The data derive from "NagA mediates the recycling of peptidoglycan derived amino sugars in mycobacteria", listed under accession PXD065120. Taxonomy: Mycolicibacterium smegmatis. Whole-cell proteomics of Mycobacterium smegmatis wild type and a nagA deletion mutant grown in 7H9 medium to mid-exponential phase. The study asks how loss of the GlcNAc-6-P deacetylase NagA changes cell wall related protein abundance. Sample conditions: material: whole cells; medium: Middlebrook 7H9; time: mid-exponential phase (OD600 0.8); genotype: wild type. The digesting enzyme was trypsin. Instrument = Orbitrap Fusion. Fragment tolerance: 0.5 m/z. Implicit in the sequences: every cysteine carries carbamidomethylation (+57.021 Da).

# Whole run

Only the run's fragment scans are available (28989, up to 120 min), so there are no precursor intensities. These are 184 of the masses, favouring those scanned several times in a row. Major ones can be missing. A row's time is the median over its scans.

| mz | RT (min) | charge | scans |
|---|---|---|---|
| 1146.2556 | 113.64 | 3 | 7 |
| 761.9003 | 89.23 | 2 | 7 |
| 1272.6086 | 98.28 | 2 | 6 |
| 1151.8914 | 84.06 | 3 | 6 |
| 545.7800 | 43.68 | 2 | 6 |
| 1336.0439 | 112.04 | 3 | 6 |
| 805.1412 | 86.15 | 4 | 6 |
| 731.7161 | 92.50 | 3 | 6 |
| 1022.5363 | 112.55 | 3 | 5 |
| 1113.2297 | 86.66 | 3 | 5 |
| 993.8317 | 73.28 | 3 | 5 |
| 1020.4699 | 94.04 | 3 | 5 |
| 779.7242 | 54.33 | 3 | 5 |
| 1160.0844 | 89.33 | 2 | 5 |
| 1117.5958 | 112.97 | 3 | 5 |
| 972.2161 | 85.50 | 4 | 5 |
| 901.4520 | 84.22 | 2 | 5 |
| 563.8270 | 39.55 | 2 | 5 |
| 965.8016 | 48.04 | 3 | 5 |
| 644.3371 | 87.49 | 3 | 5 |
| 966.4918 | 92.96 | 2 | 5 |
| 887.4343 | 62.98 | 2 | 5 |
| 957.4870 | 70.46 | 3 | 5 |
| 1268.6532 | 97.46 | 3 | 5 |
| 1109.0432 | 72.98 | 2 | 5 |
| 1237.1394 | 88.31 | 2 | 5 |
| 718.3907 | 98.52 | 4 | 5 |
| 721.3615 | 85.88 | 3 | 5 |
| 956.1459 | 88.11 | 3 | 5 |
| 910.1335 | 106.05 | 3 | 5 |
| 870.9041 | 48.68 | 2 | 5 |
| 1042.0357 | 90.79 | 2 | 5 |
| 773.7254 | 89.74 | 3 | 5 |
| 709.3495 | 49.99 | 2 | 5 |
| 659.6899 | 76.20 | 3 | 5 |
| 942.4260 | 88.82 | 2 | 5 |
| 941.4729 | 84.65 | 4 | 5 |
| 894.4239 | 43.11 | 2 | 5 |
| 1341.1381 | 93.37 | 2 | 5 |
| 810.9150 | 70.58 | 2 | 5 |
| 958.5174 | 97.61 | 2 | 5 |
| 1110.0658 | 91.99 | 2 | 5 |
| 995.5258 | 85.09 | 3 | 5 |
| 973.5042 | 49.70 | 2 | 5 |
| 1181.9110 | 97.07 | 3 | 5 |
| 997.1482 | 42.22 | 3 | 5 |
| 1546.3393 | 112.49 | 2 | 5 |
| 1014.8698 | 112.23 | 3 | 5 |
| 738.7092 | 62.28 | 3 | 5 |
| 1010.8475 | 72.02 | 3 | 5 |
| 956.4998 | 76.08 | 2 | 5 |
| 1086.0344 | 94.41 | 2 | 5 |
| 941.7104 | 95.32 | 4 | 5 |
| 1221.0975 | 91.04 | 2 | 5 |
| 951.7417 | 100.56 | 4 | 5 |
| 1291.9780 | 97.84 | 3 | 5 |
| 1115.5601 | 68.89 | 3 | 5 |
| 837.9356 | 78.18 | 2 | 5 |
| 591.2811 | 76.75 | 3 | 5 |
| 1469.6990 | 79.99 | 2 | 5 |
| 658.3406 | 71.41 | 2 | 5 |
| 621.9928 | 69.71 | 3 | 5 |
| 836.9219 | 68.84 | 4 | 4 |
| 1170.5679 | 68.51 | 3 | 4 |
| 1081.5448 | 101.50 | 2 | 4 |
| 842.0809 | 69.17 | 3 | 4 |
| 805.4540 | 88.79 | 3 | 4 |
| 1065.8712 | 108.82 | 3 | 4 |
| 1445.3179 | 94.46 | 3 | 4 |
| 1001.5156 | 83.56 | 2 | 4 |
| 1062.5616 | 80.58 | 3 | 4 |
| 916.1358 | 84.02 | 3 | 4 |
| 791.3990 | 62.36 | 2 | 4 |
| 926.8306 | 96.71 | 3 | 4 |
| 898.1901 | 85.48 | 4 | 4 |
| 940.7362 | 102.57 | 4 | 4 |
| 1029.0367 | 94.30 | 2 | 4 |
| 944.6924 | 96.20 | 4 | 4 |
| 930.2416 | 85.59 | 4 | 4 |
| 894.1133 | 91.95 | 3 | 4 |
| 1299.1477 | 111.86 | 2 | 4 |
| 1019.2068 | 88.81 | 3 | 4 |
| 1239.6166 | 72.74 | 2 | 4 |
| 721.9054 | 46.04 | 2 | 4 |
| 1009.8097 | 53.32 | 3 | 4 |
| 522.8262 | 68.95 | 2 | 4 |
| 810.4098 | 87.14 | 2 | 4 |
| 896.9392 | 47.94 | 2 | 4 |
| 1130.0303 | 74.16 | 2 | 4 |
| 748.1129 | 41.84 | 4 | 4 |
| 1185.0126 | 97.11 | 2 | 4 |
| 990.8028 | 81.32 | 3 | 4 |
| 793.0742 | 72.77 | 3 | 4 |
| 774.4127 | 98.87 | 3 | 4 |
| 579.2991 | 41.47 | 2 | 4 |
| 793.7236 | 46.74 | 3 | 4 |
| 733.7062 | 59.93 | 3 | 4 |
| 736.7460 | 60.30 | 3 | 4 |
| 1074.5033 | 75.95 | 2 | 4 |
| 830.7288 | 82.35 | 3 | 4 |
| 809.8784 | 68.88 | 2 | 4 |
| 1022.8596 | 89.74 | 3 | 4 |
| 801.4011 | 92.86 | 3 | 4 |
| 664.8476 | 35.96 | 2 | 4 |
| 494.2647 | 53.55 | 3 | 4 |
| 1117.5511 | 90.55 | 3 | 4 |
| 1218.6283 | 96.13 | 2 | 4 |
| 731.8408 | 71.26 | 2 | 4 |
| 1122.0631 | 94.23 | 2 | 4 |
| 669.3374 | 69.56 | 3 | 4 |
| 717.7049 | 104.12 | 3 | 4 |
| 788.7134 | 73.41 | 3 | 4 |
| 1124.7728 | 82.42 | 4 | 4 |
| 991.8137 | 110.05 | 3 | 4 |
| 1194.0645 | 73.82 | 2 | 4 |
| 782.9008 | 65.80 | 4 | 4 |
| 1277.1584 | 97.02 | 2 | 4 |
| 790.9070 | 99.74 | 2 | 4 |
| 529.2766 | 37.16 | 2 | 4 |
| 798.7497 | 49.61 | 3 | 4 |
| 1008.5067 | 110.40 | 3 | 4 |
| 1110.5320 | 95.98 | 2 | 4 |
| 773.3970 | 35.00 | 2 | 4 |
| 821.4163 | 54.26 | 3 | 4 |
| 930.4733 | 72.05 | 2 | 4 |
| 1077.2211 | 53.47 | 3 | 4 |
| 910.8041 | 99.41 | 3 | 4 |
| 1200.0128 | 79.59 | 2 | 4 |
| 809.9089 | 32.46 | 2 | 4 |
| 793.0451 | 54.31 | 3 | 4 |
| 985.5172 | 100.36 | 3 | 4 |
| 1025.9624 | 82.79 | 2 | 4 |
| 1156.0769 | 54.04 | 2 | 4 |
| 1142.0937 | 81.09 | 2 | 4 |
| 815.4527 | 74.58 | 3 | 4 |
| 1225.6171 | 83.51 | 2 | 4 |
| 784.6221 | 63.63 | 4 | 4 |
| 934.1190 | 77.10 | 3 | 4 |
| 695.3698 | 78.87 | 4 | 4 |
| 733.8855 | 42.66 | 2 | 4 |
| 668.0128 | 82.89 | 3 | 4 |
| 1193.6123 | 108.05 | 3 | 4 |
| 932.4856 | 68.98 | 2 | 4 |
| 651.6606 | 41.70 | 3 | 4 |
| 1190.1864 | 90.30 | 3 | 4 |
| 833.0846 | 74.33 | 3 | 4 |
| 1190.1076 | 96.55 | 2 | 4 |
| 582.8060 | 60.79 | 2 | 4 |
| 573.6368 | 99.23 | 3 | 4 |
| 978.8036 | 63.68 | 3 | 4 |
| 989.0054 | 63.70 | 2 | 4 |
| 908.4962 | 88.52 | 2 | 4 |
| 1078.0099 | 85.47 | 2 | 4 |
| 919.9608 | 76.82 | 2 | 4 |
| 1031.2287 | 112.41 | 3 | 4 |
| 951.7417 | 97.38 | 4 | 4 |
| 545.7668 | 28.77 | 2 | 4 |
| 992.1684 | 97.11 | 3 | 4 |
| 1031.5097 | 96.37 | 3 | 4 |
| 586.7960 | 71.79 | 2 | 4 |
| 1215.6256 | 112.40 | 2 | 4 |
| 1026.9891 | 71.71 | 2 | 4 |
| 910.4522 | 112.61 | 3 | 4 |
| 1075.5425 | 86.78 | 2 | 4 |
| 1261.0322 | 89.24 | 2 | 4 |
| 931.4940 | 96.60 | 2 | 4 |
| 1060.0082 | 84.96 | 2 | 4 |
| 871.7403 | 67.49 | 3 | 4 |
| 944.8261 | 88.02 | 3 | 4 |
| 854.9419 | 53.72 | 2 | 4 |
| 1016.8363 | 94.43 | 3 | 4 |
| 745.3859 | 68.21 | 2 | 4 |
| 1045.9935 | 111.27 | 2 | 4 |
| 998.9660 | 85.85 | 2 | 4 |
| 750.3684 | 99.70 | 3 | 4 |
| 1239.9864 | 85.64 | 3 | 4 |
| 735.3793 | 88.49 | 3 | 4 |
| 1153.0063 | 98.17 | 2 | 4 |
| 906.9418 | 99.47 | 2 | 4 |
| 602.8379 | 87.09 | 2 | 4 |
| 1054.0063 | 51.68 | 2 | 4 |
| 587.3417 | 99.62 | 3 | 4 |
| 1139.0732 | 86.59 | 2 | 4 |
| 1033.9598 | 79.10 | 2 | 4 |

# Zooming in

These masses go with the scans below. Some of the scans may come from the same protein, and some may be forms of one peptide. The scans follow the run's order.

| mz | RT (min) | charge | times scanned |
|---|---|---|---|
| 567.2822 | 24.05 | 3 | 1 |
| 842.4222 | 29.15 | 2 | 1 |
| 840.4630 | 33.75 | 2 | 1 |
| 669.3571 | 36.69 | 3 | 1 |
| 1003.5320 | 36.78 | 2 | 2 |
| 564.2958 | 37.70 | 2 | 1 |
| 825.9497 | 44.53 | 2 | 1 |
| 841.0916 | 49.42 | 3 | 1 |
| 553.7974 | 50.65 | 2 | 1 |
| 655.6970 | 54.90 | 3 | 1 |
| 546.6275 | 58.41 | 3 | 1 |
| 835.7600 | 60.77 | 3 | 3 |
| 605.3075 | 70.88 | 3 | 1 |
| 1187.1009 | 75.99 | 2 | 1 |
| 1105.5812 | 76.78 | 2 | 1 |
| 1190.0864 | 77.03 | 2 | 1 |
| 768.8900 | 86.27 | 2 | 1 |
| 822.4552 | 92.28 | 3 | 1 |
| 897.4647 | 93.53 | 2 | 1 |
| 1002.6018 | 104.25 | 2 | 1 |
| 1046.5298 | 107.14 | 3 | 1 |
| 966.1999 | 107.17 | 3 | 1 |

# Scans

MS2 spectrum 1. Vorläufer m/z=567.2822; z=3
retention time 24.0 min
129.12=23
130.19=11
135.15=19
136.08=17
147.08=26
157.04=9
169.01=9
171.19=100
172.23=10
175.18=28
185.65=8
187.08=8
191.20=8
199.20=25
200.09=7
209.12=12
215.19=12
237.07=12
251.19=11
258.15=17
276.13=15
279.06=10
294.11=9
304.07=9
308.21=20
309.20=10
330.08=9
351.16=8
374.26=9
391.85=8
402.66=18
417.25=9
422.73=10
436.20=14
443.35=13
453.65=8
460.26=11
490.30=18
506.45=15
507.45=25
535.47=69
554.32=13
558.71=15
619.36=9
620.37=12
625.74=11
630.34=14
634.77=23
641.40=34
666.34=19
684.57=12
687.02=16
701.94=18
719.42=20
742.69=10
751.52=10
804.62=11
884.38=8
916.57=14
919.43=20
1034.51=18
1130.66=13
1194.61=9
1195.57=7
Call: VVVAHGQM[+15.9949]NEETLEK, near certain, 99%
Source protein: Transcription-repair-coupling factor (mfd, A0R3C5)
Interpreted peaks:
129.12  y1-H2O
147.08  y1
171.19  a2
199.20  b2
258.15  y2-H2O
276.13  y2
351.16  b4-H2O
490.30  y4
506.45  b5
619.36  y5
666.34  y11^2
701.94  y12^2
751.52  y13^2
1194.61  y10
1195.57  y10 13C

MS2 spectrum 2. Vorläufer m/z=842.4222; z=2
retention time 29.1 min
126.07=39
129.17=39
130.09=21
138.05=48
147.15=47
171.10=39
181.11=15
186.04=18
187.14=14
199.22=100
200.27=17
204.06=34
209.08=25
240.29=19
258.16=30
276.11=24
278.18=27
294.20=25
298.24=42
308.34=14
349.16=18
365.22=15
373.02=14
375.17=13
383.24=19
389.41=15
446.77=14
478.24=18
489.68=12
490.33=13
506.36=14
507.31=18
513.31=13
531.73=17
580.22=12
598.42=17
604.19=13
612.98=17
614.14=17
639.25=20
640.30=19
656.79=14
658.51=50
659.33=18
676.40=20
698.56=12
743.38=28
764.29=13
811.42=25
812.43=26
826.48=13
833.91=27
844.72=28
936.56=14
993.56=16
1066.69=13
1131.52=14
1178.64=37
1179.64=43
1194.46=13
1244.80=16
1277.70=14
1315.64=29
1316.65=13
Against scan 1, this peptide measures about 15.99 Da lighter. Shared peaks include scan 1's b2, b5, y1, y2 and y4. Moved by the same mass, divided by the ion's charge: scan 1's y10 to 1178.64, y11^2 to 658.51, y13^2 to 743.38.
Call: VVVAHGQMNEETLEK, near certain, 99%
Source protein: Transcription-repair-coupling factor (mfd, A0R3C5)
Interpreted peaks:
129.17  y1-H2O
147.15  y1
171.10  a2
181.11  b2-H2O
199.22  b2
258.16  y2-H2O
276.11  y2
298.24  b3
389.41  y3
490.33  y4
506.36  b5
658.51  y11^2
743.38  y13^2
936.56  b9
993.56  y8
1178.64  y10
1194.46  b11
1277.70  b12-H2O
1315.64  y11
1316.65  y11 13C

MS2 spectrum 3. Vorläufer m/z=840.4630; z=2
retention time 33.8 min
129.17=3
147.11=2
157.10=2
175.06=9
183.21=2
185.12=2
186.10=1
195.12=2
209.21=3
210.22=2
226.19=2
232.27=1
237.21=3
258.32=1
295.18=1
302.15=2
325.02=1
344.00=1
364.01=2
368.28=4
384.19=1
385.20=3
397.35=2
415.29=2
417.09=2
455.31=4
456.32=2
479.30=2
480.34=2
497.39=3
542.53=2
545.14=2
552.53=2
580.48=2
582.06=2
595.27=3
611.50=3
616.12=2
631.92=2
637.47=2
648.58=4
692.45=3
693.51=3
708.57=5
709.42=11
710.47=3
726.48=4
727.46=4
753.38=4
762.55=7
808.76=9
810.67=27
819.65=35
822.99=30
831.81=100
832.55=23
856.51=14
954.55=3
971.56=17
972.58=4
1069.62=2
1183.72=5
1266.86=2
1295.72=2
Call: RLARPDDETLGAPLR, near certain, 99%
Source protein: Transcription-repair-coupling factor (mfd, A0R3C5)
Interpreted peaks:
129.17  a1
175.06  y1
368.28  y3-NH3
385.20  y3
479.30  b4-H2O
480.34  b4-NH3
497.39  b4
692.45  b6-NH3
709.42  b6
727.46  y7
762.55  y14^2
831.81  precursor-H2O^2
856.51  y8
954.55  y9-NH3
971.56  y9
972.58  y9 13C
1069.62  y10-NH3
1183.72  y11
1295.72  b12

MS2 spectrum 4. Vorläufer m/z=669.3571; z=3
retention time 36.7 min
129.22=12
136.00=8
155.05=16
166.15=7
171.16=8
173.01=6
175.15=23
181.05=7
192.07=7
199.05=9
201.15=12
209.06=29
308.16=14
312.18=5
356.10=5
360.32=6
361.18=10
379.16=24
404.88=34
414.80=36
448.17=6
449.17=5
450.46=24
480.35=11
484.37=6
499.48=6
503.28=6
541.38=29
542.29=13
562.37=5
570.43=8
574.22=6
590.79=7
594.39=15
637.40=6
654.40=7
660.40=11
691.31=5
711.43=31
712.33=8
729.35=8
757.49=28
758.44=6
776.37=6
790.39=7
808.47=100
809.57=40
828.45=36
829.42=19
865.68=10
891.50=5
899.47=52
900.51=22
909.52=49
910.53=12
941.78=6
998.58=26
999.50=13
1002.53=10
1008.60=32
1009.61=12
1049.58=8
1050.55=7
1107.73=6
Call: AHVATGGYAAVVTPGIGTAHR, near certain, 99%
Source protein: Transcription-repair-coupling factor (mfd, A0R3C5)
Interpreted peaks:
136.00  imm. Y
175.15  y1
181.05  a2
209.06  b2
308.16  b3
312.18  y2
361.18  b4-H2O
379.16  b4 or b8^2
404.88  y8^2
414.80  b9^2
450.46  b10^2
480.35  b5
484.37  y4
541.38  y5
542.29  y5 13C
594.39  b7
637.40  y6-NH3
654.40  y6
711.43  y7
712.33  y7 13C
757.49  b8
758.44  b8 13C
790.39  y8-H2O
808.47  y8
809.57  y8 13C
828.45  b9
829.42  b9 13C
891.50  y9-H2O
899.47  b10 or y19^2
909.52  y9
910.53  y9 13C
998.58  b11
999.50  b11 13C
1008.60  y10
1009.61  y10 13C
1107.73  y11

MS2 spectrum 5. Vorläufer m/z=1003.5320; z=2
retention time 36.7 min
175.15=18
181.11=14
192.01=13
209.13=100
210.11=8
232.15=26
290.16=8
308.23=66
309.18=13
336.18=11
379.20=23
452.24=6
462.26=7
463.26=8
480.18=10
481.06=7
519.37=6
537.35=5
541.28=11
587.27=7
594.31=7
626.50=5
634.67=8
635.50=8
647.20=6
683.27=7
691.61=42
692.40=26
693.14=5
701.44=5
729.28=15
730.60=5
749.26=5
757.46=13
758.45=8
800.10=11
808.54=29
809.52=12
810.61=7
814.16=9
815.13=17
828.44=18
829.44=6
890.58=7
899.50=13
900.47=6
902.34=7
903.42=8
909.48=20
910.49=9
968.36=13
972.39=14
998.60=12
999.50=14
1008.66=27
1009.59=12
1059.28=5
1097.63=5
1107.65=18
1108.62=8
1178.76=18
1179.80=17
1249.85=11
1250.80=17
The same neutral mass as scan 4, in a different charge state and at about the same time. The peaks in common include scan 4's b9, b11, y1, y5, y8, y9, y10 and y11.
Call: AHVATGGYAAVVTPGIGTAHR, near certain, 99%
Source protein: Transcription-repair-coupling factor (mfd, A0R3C5)
Interpreted peaks:
175.15  y1
181.11  a2
209.13  b2
290.16  b3-H2O
308.23  b3
379.20  b4
452.24  a5
462.26  b5-H2O
463.26  b5-NH3
480.18  b5
519.37  b6-H2O
537.35  b6
541.28  y5
594.31  b7
757.46  b8
808.54  y8
809.52  y8 13C
828.44  b9
829.44  b9 13C
890.58  y19-H2O^2
899.50  b10
900.47  b10 13C
909.48  y9
910.49  y9 13C
968.36  y20^2
998.60  b11
1008.66  y10
1009.59  y10 13C
1097.63  b12
1107.65  y11
1108.62  y11 13C
1178.76  y12
1249.85  y13

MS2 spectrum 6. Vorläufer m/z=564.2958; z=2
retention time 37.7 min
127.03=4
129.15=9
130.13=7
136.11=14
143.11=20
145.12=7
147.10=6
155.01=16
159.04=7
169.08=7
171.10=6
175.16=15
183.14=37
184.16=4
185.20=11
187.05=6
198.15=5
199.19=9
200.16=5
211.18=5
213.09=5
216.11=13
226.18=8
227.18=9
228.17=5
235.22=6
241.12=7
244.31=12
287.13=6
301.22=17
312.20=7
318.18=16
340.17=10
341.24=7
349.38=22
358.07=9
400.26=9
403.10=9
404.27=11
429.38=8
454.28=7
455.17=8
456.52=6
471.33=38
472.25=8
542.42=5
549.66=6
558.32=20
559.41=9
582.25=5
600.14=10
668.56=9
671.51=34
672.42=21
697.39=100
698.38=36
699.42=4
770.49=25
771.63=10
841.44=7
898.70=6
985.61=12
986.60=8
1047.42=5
Call: YGPLPEPAQR, near certain, 99%
Source protein: Transcription-repair-coupling factor (mfd, A0R3C5)
Interpreted peaks:
175.16  y1
318.18  b3
340.17  y6-H2O^2
349.38  y6^2
471.33  y4
472.25  y4 13C
582.25  y5-H2O
697.39  y6
698.38  y6 13C

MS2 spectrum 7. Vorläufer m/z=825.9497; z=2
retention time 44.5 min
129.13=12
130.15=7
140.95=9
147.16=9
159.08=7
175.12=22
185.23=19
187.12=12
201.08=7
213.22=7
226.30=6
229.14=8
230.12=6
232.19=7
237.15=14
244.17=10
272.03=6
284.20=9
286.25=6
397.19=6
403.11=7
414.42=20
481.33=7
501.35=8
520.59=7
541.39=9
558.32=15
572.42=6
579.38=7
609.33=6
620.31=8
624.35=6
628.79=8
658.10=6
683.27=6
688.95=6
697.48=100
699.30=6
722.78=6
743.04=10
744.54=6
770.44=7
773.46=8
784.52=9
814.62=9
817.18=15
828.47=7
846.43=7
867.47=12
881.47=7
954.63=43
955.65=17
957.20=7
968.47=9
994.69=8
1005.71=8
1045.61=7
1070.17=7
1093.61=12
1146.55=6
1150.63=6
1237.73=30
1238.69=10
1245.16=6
Call: AADRPADLALVGPASAR, near certain, 99%
Source protein: Transcription-repair-coupling factor (mfd, A0R3C5)
Interpreted peaks:
175.12  y1
229.14  y2-NH3
397.19  b4-NH3
414.42  b4
501.35  y5
541.39  y6-NH3
558.32  y6
697.48  y14^2 or b7
770.44  y8
817.18  precursor-H2O^2
881.47  b9
954.63  y10
955.65  y10 13C
994.69  b10
1093.61  b11
1150.63  b12
1237.73  y13
1238.69  y13 13C

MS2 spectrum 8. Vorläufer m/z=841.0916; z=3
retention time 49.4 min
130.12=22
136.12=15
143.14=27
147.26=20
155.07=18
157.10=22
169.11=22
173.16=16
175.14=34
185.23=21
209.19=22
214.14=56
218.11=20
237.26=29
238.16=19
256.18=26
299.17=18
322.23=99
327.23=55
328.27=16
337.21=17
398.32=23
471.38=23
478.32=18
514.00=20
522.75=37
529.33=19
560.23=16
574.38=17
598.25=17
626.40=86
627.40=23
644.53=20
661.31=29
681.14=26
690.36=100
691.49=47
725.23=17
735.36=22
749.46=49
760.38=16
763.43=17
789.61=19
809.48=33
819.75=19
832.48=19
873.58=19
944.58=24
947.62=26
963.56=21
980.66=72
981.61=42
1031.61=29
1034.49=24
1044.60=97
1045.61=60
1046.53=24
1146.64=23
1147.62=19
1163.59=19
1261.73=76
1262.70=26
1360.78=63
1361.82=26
Call: AAALAAEHPTTENTVPGTVPDM[+15.9949]LAK, near certain, 99%
Source protein: Transcription-repair-coupling factor (mfd, A0R3C5)
Interpreted peaks:
130.12  y1-NH3
143.14  b2
147.26  y1
214.14  b3
218.11  y2
327.23  b4
398.32  b5
478.32  y4
522.75  y10^2
598.25  b7
690.36  y6
691.49  y6 13C
735.36  b8
832.48  b9
873.58  y8-NH3
947.62  y9
1034.49  b11
1044.60  y10
1045.61  y10 13C
1163.59  b12

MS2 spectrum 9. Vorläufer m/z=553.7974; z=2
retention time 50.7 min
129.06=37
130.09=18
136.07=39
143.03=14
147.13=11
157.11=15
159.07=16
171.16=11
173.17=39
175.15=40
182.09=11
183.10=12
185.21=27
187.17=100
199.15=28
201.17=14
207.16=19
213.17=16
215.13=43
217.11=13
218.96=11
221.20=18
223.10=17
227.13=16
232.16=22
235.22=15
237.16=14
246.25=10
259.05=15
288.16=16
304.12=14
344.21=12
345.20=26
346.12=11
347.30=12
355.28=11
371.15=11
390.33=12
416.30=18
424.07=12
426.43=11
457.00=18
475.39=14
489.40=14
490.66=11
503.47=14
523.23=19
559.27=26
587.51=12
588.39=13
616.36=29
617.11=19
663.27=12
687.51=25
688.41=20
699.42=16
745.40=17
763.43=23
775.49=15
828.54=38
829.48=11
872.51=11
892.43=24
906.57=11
Call: TLEM[+15.9949]SLAGIR, near certain, 99%
Source protein: Transcription-repair-coupling factor (mfd, A0R3C5)
Interpreted peaks:
157.11  y1-H2O
175.15  y1
187.17  a2
215.13  b2
288.16  y2
344.21  b3
345.20  y3
416.30  y4
503.47  y9^2
616.36  y6
745.40  y7-H2O
763.43  y7
892.43  y8

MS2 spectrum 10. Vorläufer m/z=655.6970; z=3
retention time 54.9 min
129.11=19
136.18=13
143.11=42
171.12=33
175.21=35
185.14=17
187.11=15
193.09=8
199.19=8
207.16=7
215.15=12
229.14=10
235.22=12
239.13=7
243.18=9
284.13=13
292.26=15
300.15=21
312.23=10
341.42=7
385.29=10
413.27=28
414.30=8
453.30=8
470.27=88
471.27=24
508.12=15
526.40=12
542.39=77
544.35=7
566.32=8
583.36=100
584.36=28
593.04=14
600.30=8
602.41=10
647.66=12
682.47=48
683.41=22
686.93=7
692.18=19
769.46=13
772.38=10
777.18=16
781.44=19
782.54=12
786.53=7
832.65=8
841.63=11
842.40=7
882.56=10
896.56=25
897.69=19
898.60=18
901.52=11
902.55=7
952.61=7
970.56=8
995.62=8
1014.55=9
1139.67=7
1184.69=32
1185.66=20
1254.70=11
Call: AVIEGLKDGSVDVVIGTHR, near certain, 99%
Source protein: Transcription-repair-coupling factor (mfd, A0R3C5)
Interpreted peaks:
143.11  a2
171.12  b2
175.21  y1
284.13  b3
292.26  y5^2 or b6^2
312.23  y2
385.29  a4
413.27  y3 or b4
470.27  y4 or b5
526.40  b11-H2O^2
566.32  y5-NH3 or b6-NH3
583.36  y5 or b6
593.04  b12^2
682.47  y6
683.41  y6 13C
692.18  y13^2 or b14^2
777.18  y15^2 or b16^2
781.44  y7
782.54  y7 13C
832.65  y16-H2O^2
841.63  y16^2
896.56  y8
952.61  b10-H2O
970.56  b10
995.62  y9
1139.67  y11
1184.69  b12
1185.66  b12 13C
1254.70  y12

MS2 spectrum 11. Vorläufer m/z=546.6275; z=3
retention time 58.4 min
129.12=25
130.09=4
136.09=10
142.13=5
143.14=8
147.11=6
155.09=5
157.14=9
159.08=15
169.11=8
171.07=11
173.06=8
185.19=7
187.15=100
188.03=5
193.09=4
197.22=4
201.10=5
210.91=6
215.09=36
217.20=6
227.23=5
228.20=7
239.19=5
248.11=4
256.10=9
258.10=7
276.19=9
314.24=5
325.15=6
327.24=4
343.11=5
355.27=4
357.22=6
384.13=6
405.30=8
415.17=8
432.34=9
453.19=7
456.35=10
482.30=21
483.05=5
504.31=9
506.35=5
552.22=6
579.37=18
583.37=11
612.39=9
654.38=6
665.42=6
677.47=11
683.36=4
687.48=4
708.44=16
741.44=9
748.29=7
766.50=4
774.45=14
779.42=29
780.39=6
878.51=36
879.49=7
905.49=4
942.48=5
Call: THVDVLTMSATPIPR, near certain, 99%
Source protein: Transcription-repair-coupling factor (mfd, A0R3C5)
Interpreted peaks:
157.14  y1-H2O
239.19  b2
453.19  b4
482.30  y4
552.22  b5
583.37  y5
654.38  y6
665.42  b6
741.44  y7
766.50  b7

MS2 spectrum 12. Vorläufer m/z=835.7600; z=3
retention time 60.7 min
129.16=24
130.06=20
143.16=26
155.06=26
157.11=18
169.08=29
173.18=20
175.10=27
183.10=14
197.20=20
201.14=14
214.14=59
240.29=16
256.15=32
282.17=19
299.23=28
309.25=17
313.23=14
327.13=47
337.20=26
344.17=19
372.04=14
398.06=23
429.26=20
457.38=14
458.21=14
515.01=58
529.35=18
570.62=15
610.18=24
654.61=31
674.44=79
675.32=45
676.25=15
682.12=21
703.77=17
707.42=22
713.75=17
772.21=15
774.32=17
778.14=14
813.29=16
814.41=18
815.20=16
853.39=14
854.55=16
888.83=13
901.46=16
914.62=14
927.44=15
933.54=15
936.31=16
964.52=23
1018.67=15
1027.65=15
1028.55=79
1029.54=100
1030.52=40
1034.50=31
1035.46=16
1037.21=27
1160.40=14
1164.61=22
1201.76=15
Relative to scan 8, this peptide measures about 15.99 Da lighter. Recurring here: scan 8's b2, b3, b4, b5 and b11. Moved by the same mass, divided by the ion's charge: scan 8's y6 to 674.44, y10 to 1028.55, y10^2 to 515.01.
Call: AAALAAEHPTTENTVPGTVPDMLAK, very likely, 90%
Source protein: Transcription-repair-coupling factor (mfd, A0R3C5)
Interpreted peaks:
129.16  y1-H2O
143.16  b2
201.14  y2-NH3
214.14  b3
299.23  a4
309.25  b4-H2O
313.23  y3-H2O
327.13  b4
398.06  b5
515.01  y10^2
674.44  y6
675.32  y6 13C
707.42  a8
814.41  b9-H2O
933.54  b10
1028.55  y10
1034.50  b11
1035.46  b11 13C

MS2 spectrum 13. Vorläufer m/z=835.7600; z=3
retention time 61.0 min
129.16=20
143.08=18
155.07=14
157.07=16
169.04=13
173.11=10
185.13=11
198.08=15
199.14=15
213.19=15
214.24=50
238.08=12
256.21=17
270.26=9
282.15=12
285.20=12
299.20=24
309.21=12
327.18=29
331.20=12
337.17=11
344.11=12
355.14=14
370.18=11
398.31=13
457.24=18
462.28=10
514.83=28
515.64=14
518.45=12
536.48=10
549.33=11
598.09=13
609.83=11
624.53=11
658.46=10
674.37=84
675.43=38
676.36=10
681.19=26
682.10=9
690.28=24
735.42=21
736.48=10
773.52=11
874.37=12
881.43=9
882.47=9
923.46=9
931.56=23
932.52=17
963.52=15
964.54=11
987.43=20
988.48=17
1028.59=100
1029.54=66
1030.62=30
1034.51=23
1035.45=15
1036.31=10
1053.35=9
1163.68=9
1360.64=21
Same precursor as scan 12 and at about the same time. Recurring here: that scan's b2, b3, b4, b5, b11, y6, y10 and y10^2.
Call: AAALAAEHPTTENTVPGTVPDMLAK, near certain, 99%
Source protein: Transcription-repair-coupling factor (mfd, A0R3C5)
Interpreted peaks:
129.16  y1-H2O
143.08  b2
214.24  b3
299.20  a4
309.21  b4-H2O
327.18  b4
331.20  y3
398.31  b5
462.28  y4
514.83  y10^2
674.37  y6
675.43  y6 13C
735.42  b8
773.52  y7
874.37  y8
931.56  y9
932.52  y9 13C
1028.59  y10
1029.54  y10 13C
1034.51  b11
1035.45  b11 13C
1163.68  b12
1360.64  b14-H2O

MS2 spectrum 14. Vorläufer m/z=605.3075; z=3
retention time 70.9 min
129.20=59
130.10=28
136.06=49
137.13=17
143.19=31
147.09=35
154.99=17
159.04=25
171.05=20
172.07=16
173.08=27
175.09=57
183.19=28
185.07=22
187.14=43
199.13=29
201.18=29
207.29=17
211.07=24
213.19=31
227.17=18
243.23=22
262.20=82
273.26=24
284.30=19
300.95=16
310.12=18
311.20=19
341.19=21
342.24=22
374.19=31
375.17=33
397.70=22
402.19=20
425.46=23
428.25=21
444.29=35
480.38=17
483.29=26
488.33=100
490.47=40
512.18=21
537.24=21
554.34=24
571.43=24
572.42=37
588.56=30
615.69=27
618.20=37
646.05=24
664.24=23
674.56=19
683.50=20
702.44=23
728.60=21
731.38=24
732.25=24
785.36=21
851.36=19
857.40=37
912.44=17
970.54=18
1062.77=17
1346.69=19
Call: AGEPLVNYLTSDELHR, very likely, 90%
Source protein: S-adenosyl-L-methionine-dependent methyltransferase (MSMEG_3424, A0QXU0)
Interpreted peaks:
129.20  b2
136.06  imm. Y
175.09  y1
213.19  y3^2
425.46  y3
537.24  y4-NH3
554.34  y4
664.24  b7-NH3
857.40  y7
970.54  y8
1346.69  y11

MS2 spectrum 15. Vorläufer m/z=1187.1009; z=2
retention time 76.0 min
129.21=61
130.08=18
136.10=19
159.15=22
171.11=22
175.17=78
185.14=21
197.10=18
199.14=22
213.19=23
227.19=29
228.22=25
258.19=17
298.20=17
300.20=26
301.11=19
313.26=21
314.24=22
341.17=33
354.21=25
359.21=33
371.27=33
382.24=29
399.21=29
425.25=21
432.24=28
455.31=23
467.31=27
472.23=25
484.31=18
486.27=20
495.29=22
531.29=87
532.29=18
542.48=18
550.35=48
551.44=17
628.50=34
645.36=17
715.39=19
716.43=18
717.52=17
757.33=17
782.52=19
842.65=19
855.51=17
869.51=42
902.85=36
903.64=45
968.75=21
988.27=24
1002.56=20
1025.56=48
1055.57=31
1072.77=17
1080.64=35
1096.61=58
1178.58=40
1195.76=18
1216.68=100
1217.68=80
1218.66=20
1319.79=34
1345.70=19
Call: GAGNVLGAEQSGHVAGVGFDLYVR, very likely, 90%
Source protein: Transcription-repair-coupling factor (mfd, A0R3C5)
Interpreted peaks:
129.21  b2
136.10  imm. Y
175.17  y1
300.20  b4
371.27  a5
382.24  b5-NH3
399.21  b5
484.31  a6
495.29  b6-NH3
550.35  y4
551.44  y4 13C
869.51  y7
902.85  y17^2
988.27  y19^2
1025.56  y9
1096.61  y10
1195.76  y11

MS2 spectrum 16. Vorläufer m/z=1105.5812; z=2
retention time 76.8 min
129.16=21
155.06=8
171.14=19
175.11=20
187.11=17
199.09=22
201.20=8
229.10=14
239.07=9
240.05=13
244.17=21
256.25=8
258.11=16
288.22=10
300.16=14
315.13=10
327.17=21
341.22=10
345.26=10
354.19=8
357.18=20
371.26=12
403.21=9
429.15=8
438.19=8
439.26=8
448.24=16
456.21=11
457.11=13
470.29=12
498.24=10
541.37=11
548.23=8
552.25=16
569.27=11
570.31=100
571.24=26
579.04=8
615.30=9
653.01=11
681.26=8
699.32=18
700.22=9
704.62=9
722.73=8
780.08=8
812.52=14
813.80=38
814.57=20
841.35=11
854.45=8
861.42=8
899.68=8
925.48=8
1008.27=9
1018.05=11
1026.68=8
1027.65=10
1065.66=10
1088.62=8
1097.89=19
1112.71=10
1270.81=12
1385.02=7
Call: VVEQLGEADTAATILEPGTAPK, near certain, 98%
Source protein: Transcription-repair-coupling factor (mfd, A0R3C5)
Interpreted peaks:
129.16  y1-H2O
171.14  a2
199.09  b2
244.17  y2
300.16  a3
315.13  y3
438.19  b4-H2O
456.21  b4
541.37  a5
552.25  b5-NH3 or y6-H2O
569.27  b5
570.31  y6
571.24  y6 13C
681.26  y7-H2O
699.32  y7
700.22  y7 13C
812.52  y8
925.48  y9
1026.68  y10

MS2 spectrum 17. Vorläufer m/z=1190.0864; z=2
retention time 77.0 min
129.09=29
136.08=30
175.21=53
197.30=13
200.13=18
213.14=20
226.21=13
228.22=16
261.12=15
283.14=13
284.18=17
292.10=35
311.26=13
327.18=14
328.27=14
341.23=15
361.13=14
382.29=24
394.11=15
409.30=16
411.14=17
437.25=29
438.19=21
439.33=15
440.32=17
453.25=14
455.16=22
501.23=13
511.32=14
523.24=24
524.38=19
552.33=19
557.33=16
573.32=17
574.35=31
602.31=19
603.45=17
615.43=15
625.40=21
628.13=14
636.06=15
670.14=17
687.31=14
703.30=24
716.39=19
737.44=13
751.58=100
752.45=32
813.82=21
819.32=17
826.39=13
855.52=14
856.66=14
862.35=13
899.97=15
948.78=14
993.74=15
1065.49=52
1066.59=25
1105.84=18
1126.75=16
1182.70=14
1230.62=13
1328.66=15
Call: GYAYFLYPPNKPLTETAYDR, near certain, 99%
Source protein: Transcription-repair-coupling factor (mfd, A0R3C5)
Interpreted peaks:
136.08  imm. Y
175.21  y1
292.10  b3
437.25  b4-H2O
453.25  y3
455.16  b4
574.35  a5
602.31  b5
625.40  y5
687.31  a6
737.44  y6-NH3
751.58  y13^2
855.52  y7
1065.49  y9
1066.59  y9 13C

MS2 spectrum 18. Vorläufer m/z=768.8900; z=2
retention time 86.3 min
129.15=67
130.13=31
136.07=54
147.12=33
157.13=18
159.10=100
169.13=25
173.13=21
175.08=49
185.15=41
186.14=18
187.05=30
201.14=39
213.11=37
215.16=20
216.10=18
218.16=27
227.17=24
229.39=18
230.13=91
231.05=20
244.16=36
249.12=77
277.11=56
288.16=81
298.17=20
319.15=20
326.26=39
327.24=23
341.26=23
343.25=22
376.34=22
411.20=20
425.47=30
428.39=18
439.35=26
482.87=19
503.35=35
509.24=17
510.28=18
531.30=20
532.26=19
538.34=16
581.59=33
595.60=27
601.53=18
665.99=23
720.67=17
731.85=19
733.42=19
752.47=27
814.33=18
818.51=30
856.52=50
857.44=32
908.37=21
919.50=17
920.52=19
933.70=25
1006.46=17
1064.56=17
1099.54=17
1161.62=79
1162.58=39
Call: LYVPMDSLDQLSR, near certain, 99%
Source protein: Transcription-repair-coupling factor (mfd, A0R3C5)
Interpreted peaks:
136.07  imm. Y
157.13  y1-H2O
175.08  y1
249.12  a2
277.11  b2
376.34  b3
503.35  y4
581.59  y10^2
818.51  y7
919.50  b8
1064.56  y9
1161.62  y10

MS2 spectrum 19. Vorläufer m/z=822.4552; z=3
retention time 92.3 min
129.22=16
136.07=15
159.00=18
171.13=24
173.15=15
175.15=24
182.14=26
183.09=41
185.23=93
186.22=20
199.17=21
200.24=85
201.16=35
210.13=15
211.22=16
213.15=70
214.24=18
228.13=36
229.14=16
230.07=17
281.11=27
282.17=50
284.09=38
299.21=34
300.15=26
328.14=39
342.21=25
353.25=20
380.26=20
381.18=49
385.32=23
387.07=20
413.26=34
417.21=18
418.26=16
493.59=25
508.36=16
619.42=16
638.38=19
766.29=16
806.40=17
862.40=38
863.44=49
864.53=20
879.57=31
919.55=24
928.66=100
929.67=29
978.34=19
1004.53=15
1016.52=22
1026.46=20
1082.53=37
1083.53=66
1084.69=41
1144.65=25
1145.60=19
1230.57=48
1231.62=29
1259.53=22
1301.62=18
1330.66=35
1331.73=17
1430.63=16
Call: QVAVLVPTTLLADQHLQTFTNR, near certain, 99%
Source protein: Transcription-repair-coupling factor (mfd, A0R3C5)
Interpreted peaks:
175.15  y1
200.24  a2
210.13  b2-H2O
211.22  b2-NH3
228.13  b2
281.11  b3-H2O
282.17  b3-NH3
299.21  b3
380.26  b4-H2O
381.18  b4-NH3
619.42  y16^3
638.38  y5
766.29  y6
879.57  y7
919.55  y16-H2O^2
928.66  y16^2
978.34  y17^2
1004.53  b10-H2O
1016.52  y8
1144.65  y9
1145.60  y9 13C
1259.53  y10
1330.66  y11
1331.73  y11 13C

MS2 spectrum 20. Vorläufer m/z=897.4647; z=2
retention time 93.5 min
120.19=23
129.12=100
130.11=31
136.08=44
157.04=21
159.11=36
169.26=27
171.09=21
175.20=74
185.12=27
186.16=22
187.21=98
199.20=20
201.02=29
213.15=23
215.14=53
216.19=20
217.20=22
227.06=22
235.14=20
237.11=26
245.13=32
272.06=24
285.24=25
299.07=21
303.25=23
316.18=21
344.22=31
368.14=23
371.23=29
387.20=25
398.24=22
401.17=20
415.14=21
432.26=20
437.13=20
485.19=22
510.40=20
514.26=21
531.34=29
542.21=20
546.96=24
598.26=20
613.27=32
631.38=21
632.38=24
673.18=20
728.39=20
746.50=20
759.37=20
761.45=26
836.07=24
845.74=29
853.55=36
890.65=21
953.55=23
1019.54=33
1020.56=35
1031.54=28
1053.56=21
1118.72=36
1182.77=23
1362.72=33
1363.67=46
Call: SKSFYQTVFGFDVLR, near certain, 99%
Source protein: Lactoylglutathione lyase (MSMEI_6561, I7GBJ6)
Interpreted peaks:
120.19  imm. F
136.08  imm. Y
157.04  y1-H2O
175.20  y1
199.20  b2-NH3
285.24  b3-H2O
303.25  b3
387.20  y3
432.26  b4-H2O
613.27  b5
631.38  y5-H2O
632.38  y5-NH3
673.18  y11^2
746.50  y12^2
853.55  y7
1053.56  y9

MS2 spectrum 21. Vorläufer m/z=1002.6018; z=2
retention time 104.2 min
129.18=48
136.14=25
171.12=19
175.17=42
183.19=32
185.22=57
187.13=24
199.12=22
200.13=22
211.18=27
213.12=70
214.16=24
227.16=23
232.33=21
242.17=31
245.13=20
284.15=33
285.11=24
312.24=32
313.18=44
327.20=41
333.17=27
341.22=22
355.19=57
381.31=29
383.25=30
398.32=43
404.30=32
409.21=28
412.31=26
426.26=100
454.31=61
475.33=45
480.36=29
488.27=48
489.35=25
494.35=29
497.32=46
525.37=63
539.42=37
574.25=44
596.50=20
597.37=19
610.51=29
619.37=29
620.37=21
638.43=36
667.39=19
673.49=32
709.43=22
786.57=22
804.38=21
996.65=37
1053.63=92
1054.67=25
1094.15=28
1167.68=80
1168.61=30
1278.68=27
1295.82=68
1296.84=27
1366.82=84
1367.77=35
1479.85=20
Call: VLVAAALAQNGPLLVVAATGR, near certain, 99%
Source protein: Transcription-repair-coupling factor (mfd, A0R3C5)
Interpreted peaks:
175.17  y1
185.22  a2
213.12  b2
232.33  y2
284.15  a3
312.24  b3
333.17  y3
383.25  b4
404.30  y4
454.31  b5
475.33  y5
525.37  b6
574.25  y6
610.51  a7
638.43  b7
673.49  y7
709.43  b8
786.57  y8
996.65  y10
1053.63  y11
1054.67  y11 13C
1167.68  y12
1168.61  y12 13C
1278.68  y13-NH3
1295.82  y13
1296.84  y13 13C
1366.82  y14
1367.77  y14 13C
1479.85  y15

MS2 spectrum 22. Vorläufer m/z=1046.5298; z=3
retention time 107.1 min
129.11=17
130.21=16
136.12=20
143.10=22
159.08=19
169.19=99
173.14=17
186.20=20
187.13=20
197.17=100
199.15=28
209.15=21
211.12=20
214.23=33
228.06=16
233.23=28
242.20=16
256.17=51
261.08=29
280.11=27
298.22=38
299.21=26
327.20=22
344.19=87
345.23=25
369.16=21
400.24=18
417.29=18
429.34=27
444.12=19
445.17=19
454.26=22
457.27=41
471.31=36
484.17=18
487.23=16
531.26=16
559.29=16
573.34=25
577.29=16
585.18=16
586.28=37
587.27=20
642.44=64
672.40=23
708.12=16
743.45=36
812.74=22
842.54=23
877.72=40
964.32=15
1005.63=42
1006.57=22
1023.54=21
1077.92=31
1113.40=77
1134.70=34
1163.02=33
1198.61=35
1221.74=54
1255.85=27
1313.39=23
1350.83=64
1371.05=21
Call: LAAAADDDAVASVVDELIDRYGPLPEPAQR, near certain, 99%
Source protein: Transcription-repair-coupling factor (mfd, A0R3C5)
Interpreted peaks:
136.12  imm. Y
228.06  a3
256.17  b3
327.20  b4
454.26  y4-NH3 or y8^2
471.31  y4
642.44  y11^2
743.45  b8
877.72  y15^2
964.32  y9
1077.92  y19^2
1113.40  y20^2
1163.02  y21^2
1198.61  y22^2
1255.85  y23^2
1313.39  y24^2
1371.05  y25^2

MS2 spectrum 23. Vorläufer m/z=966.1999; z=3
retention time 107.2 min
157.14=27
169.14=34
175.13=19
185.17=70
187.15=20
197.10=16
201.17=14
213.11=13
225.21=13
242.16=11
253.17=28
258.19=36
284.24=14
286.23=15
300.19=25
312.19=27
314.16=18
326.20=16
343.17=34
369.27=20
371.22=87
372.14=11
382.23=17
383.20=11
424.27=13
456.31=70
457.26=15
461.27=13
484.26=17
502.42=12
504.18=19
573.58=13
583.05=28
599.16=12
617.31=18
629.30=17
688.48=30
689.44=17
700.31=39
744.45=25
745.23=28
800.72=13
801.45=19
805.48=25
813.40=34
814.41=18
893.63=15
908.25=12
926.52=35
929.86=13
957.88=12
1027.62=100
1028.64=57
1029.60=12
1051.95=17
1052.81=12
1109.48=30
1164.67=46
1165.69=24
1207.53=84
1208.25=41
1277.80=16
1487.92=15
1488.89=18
Call: LAEGIPVDGMEALLPLLHPIEPTTLTR, near certain, 99%
Source protein: Transcription-repair-coupling factor (mfd, A0R3C5)
Interpreted peaks:
157.14  a2 or y1-H2O
175.13  y1
185.17  b2
258.19  y2-H2O
286.23  a3
314.16  b3
371.22  b4
372.14  b4 13C
456.31  a5
484.26  b5
583.05  y10^2
688.48  y6
689.44  y6 13C
744.45  y13^2
801.45  b16-H2O^2 or y14^2
805.48  y22^3
926.52  b18-H2O^2
957.88  y17^2
1027.62  y9
1028.64  y9 13C
1051.95  y19^2
1109.48  y20^2
1164.67  y10
1165.69  y10 13C
1207.53  y22^2
1277.80  y11
1487.92  y13

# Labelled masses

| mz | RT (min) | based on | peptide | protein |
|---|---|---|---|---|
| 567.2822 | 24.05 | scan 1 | VVVAHGQM[+15.9949]NEETLEK | mfd |
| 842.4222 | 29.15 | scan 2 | VVVAHGQMNEETLEK | mfd |
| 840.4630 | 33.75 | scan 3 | RLARPDDETLGAPLR | mfd |
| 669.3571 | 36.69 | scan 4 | AHVATGGYAAVVTPGIGTAHR | mfd |
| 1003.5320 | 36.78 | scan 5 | AHVATGGYAAVVTPGIGTAHR | mfd |
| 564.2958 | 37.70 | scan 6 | YGPLPEPAQR | mfd |
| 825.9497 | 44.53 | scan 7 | AADRPADLALVGPASAR | mfd |
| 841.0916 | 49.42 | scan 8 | AAALAAEHPTTENTVPGTVPDM[+15.9949]LAK | mfd |
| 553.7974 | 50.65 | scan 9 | TLEM[+15.9949]SLAGIR | mfd |
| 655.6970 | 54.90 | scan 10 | AVIEGLKDGSVDVVIGTHR | mfd |
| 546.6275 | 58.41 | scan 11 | THVDVLTMSATPIPR | mfd |
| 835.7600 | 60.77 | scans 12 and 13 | AAALAAEHPTTENTVPGTVPDMLAK | mfd |
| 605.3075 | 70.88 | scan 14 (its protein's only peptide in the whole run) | AGEPLVNYLTSDELHR | S-adenosyl-L-methionine-dependent methyltransferase (A0QXU0) (rests on one peptide) |
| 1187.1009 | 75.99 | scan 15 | GAGNVLGAEQSGHVAGVGFDLYVR | mfd |
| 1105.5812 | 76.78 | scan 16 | VVEQLGEADTAATILEPGTAPK | mfd |
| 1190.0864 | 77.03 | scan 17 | GYAYFLYPPNKPLTETAYDR | mfd |
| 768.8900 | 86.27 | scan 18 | LYVPMDSLDQLSR | mfd |
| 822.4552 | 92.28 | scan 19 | QVAVLVPTTLLADQHLQTFTNR | mfd |
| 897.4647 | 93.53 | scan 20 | SKSFYQTVFGFDVLR | Lactoylglutathione lyase (I7GBJ6) |
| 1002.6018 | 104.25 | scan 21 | VLVAAALAQNGPLLVVAATGR | mfd |
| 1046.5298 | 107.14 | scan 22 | LAAAADDDAVASVVDELIDRYGPLPEPAQR | mfd |
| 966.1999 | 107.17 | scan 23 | LAEGIPVDGMEALLPLLHPIEPTTLTR | mfd |

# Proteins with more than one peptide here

- Scans 1, 2, 3, 4, 5, 6, 7, 8, 9, 10, 11, 12, 13, 15, 16, 17, 18, 19, 21, 22 and 23: 17 peptides of Transcription-repair-coupling factor (mfd, A0R3C5). These scans cover residues 33-70, 117-131, 255-306, 417-459, 563-575, 693-714, 736-754, 789-813, 880-894, 952-971, 996-1019 and 1074-1103 of its 1215 residues.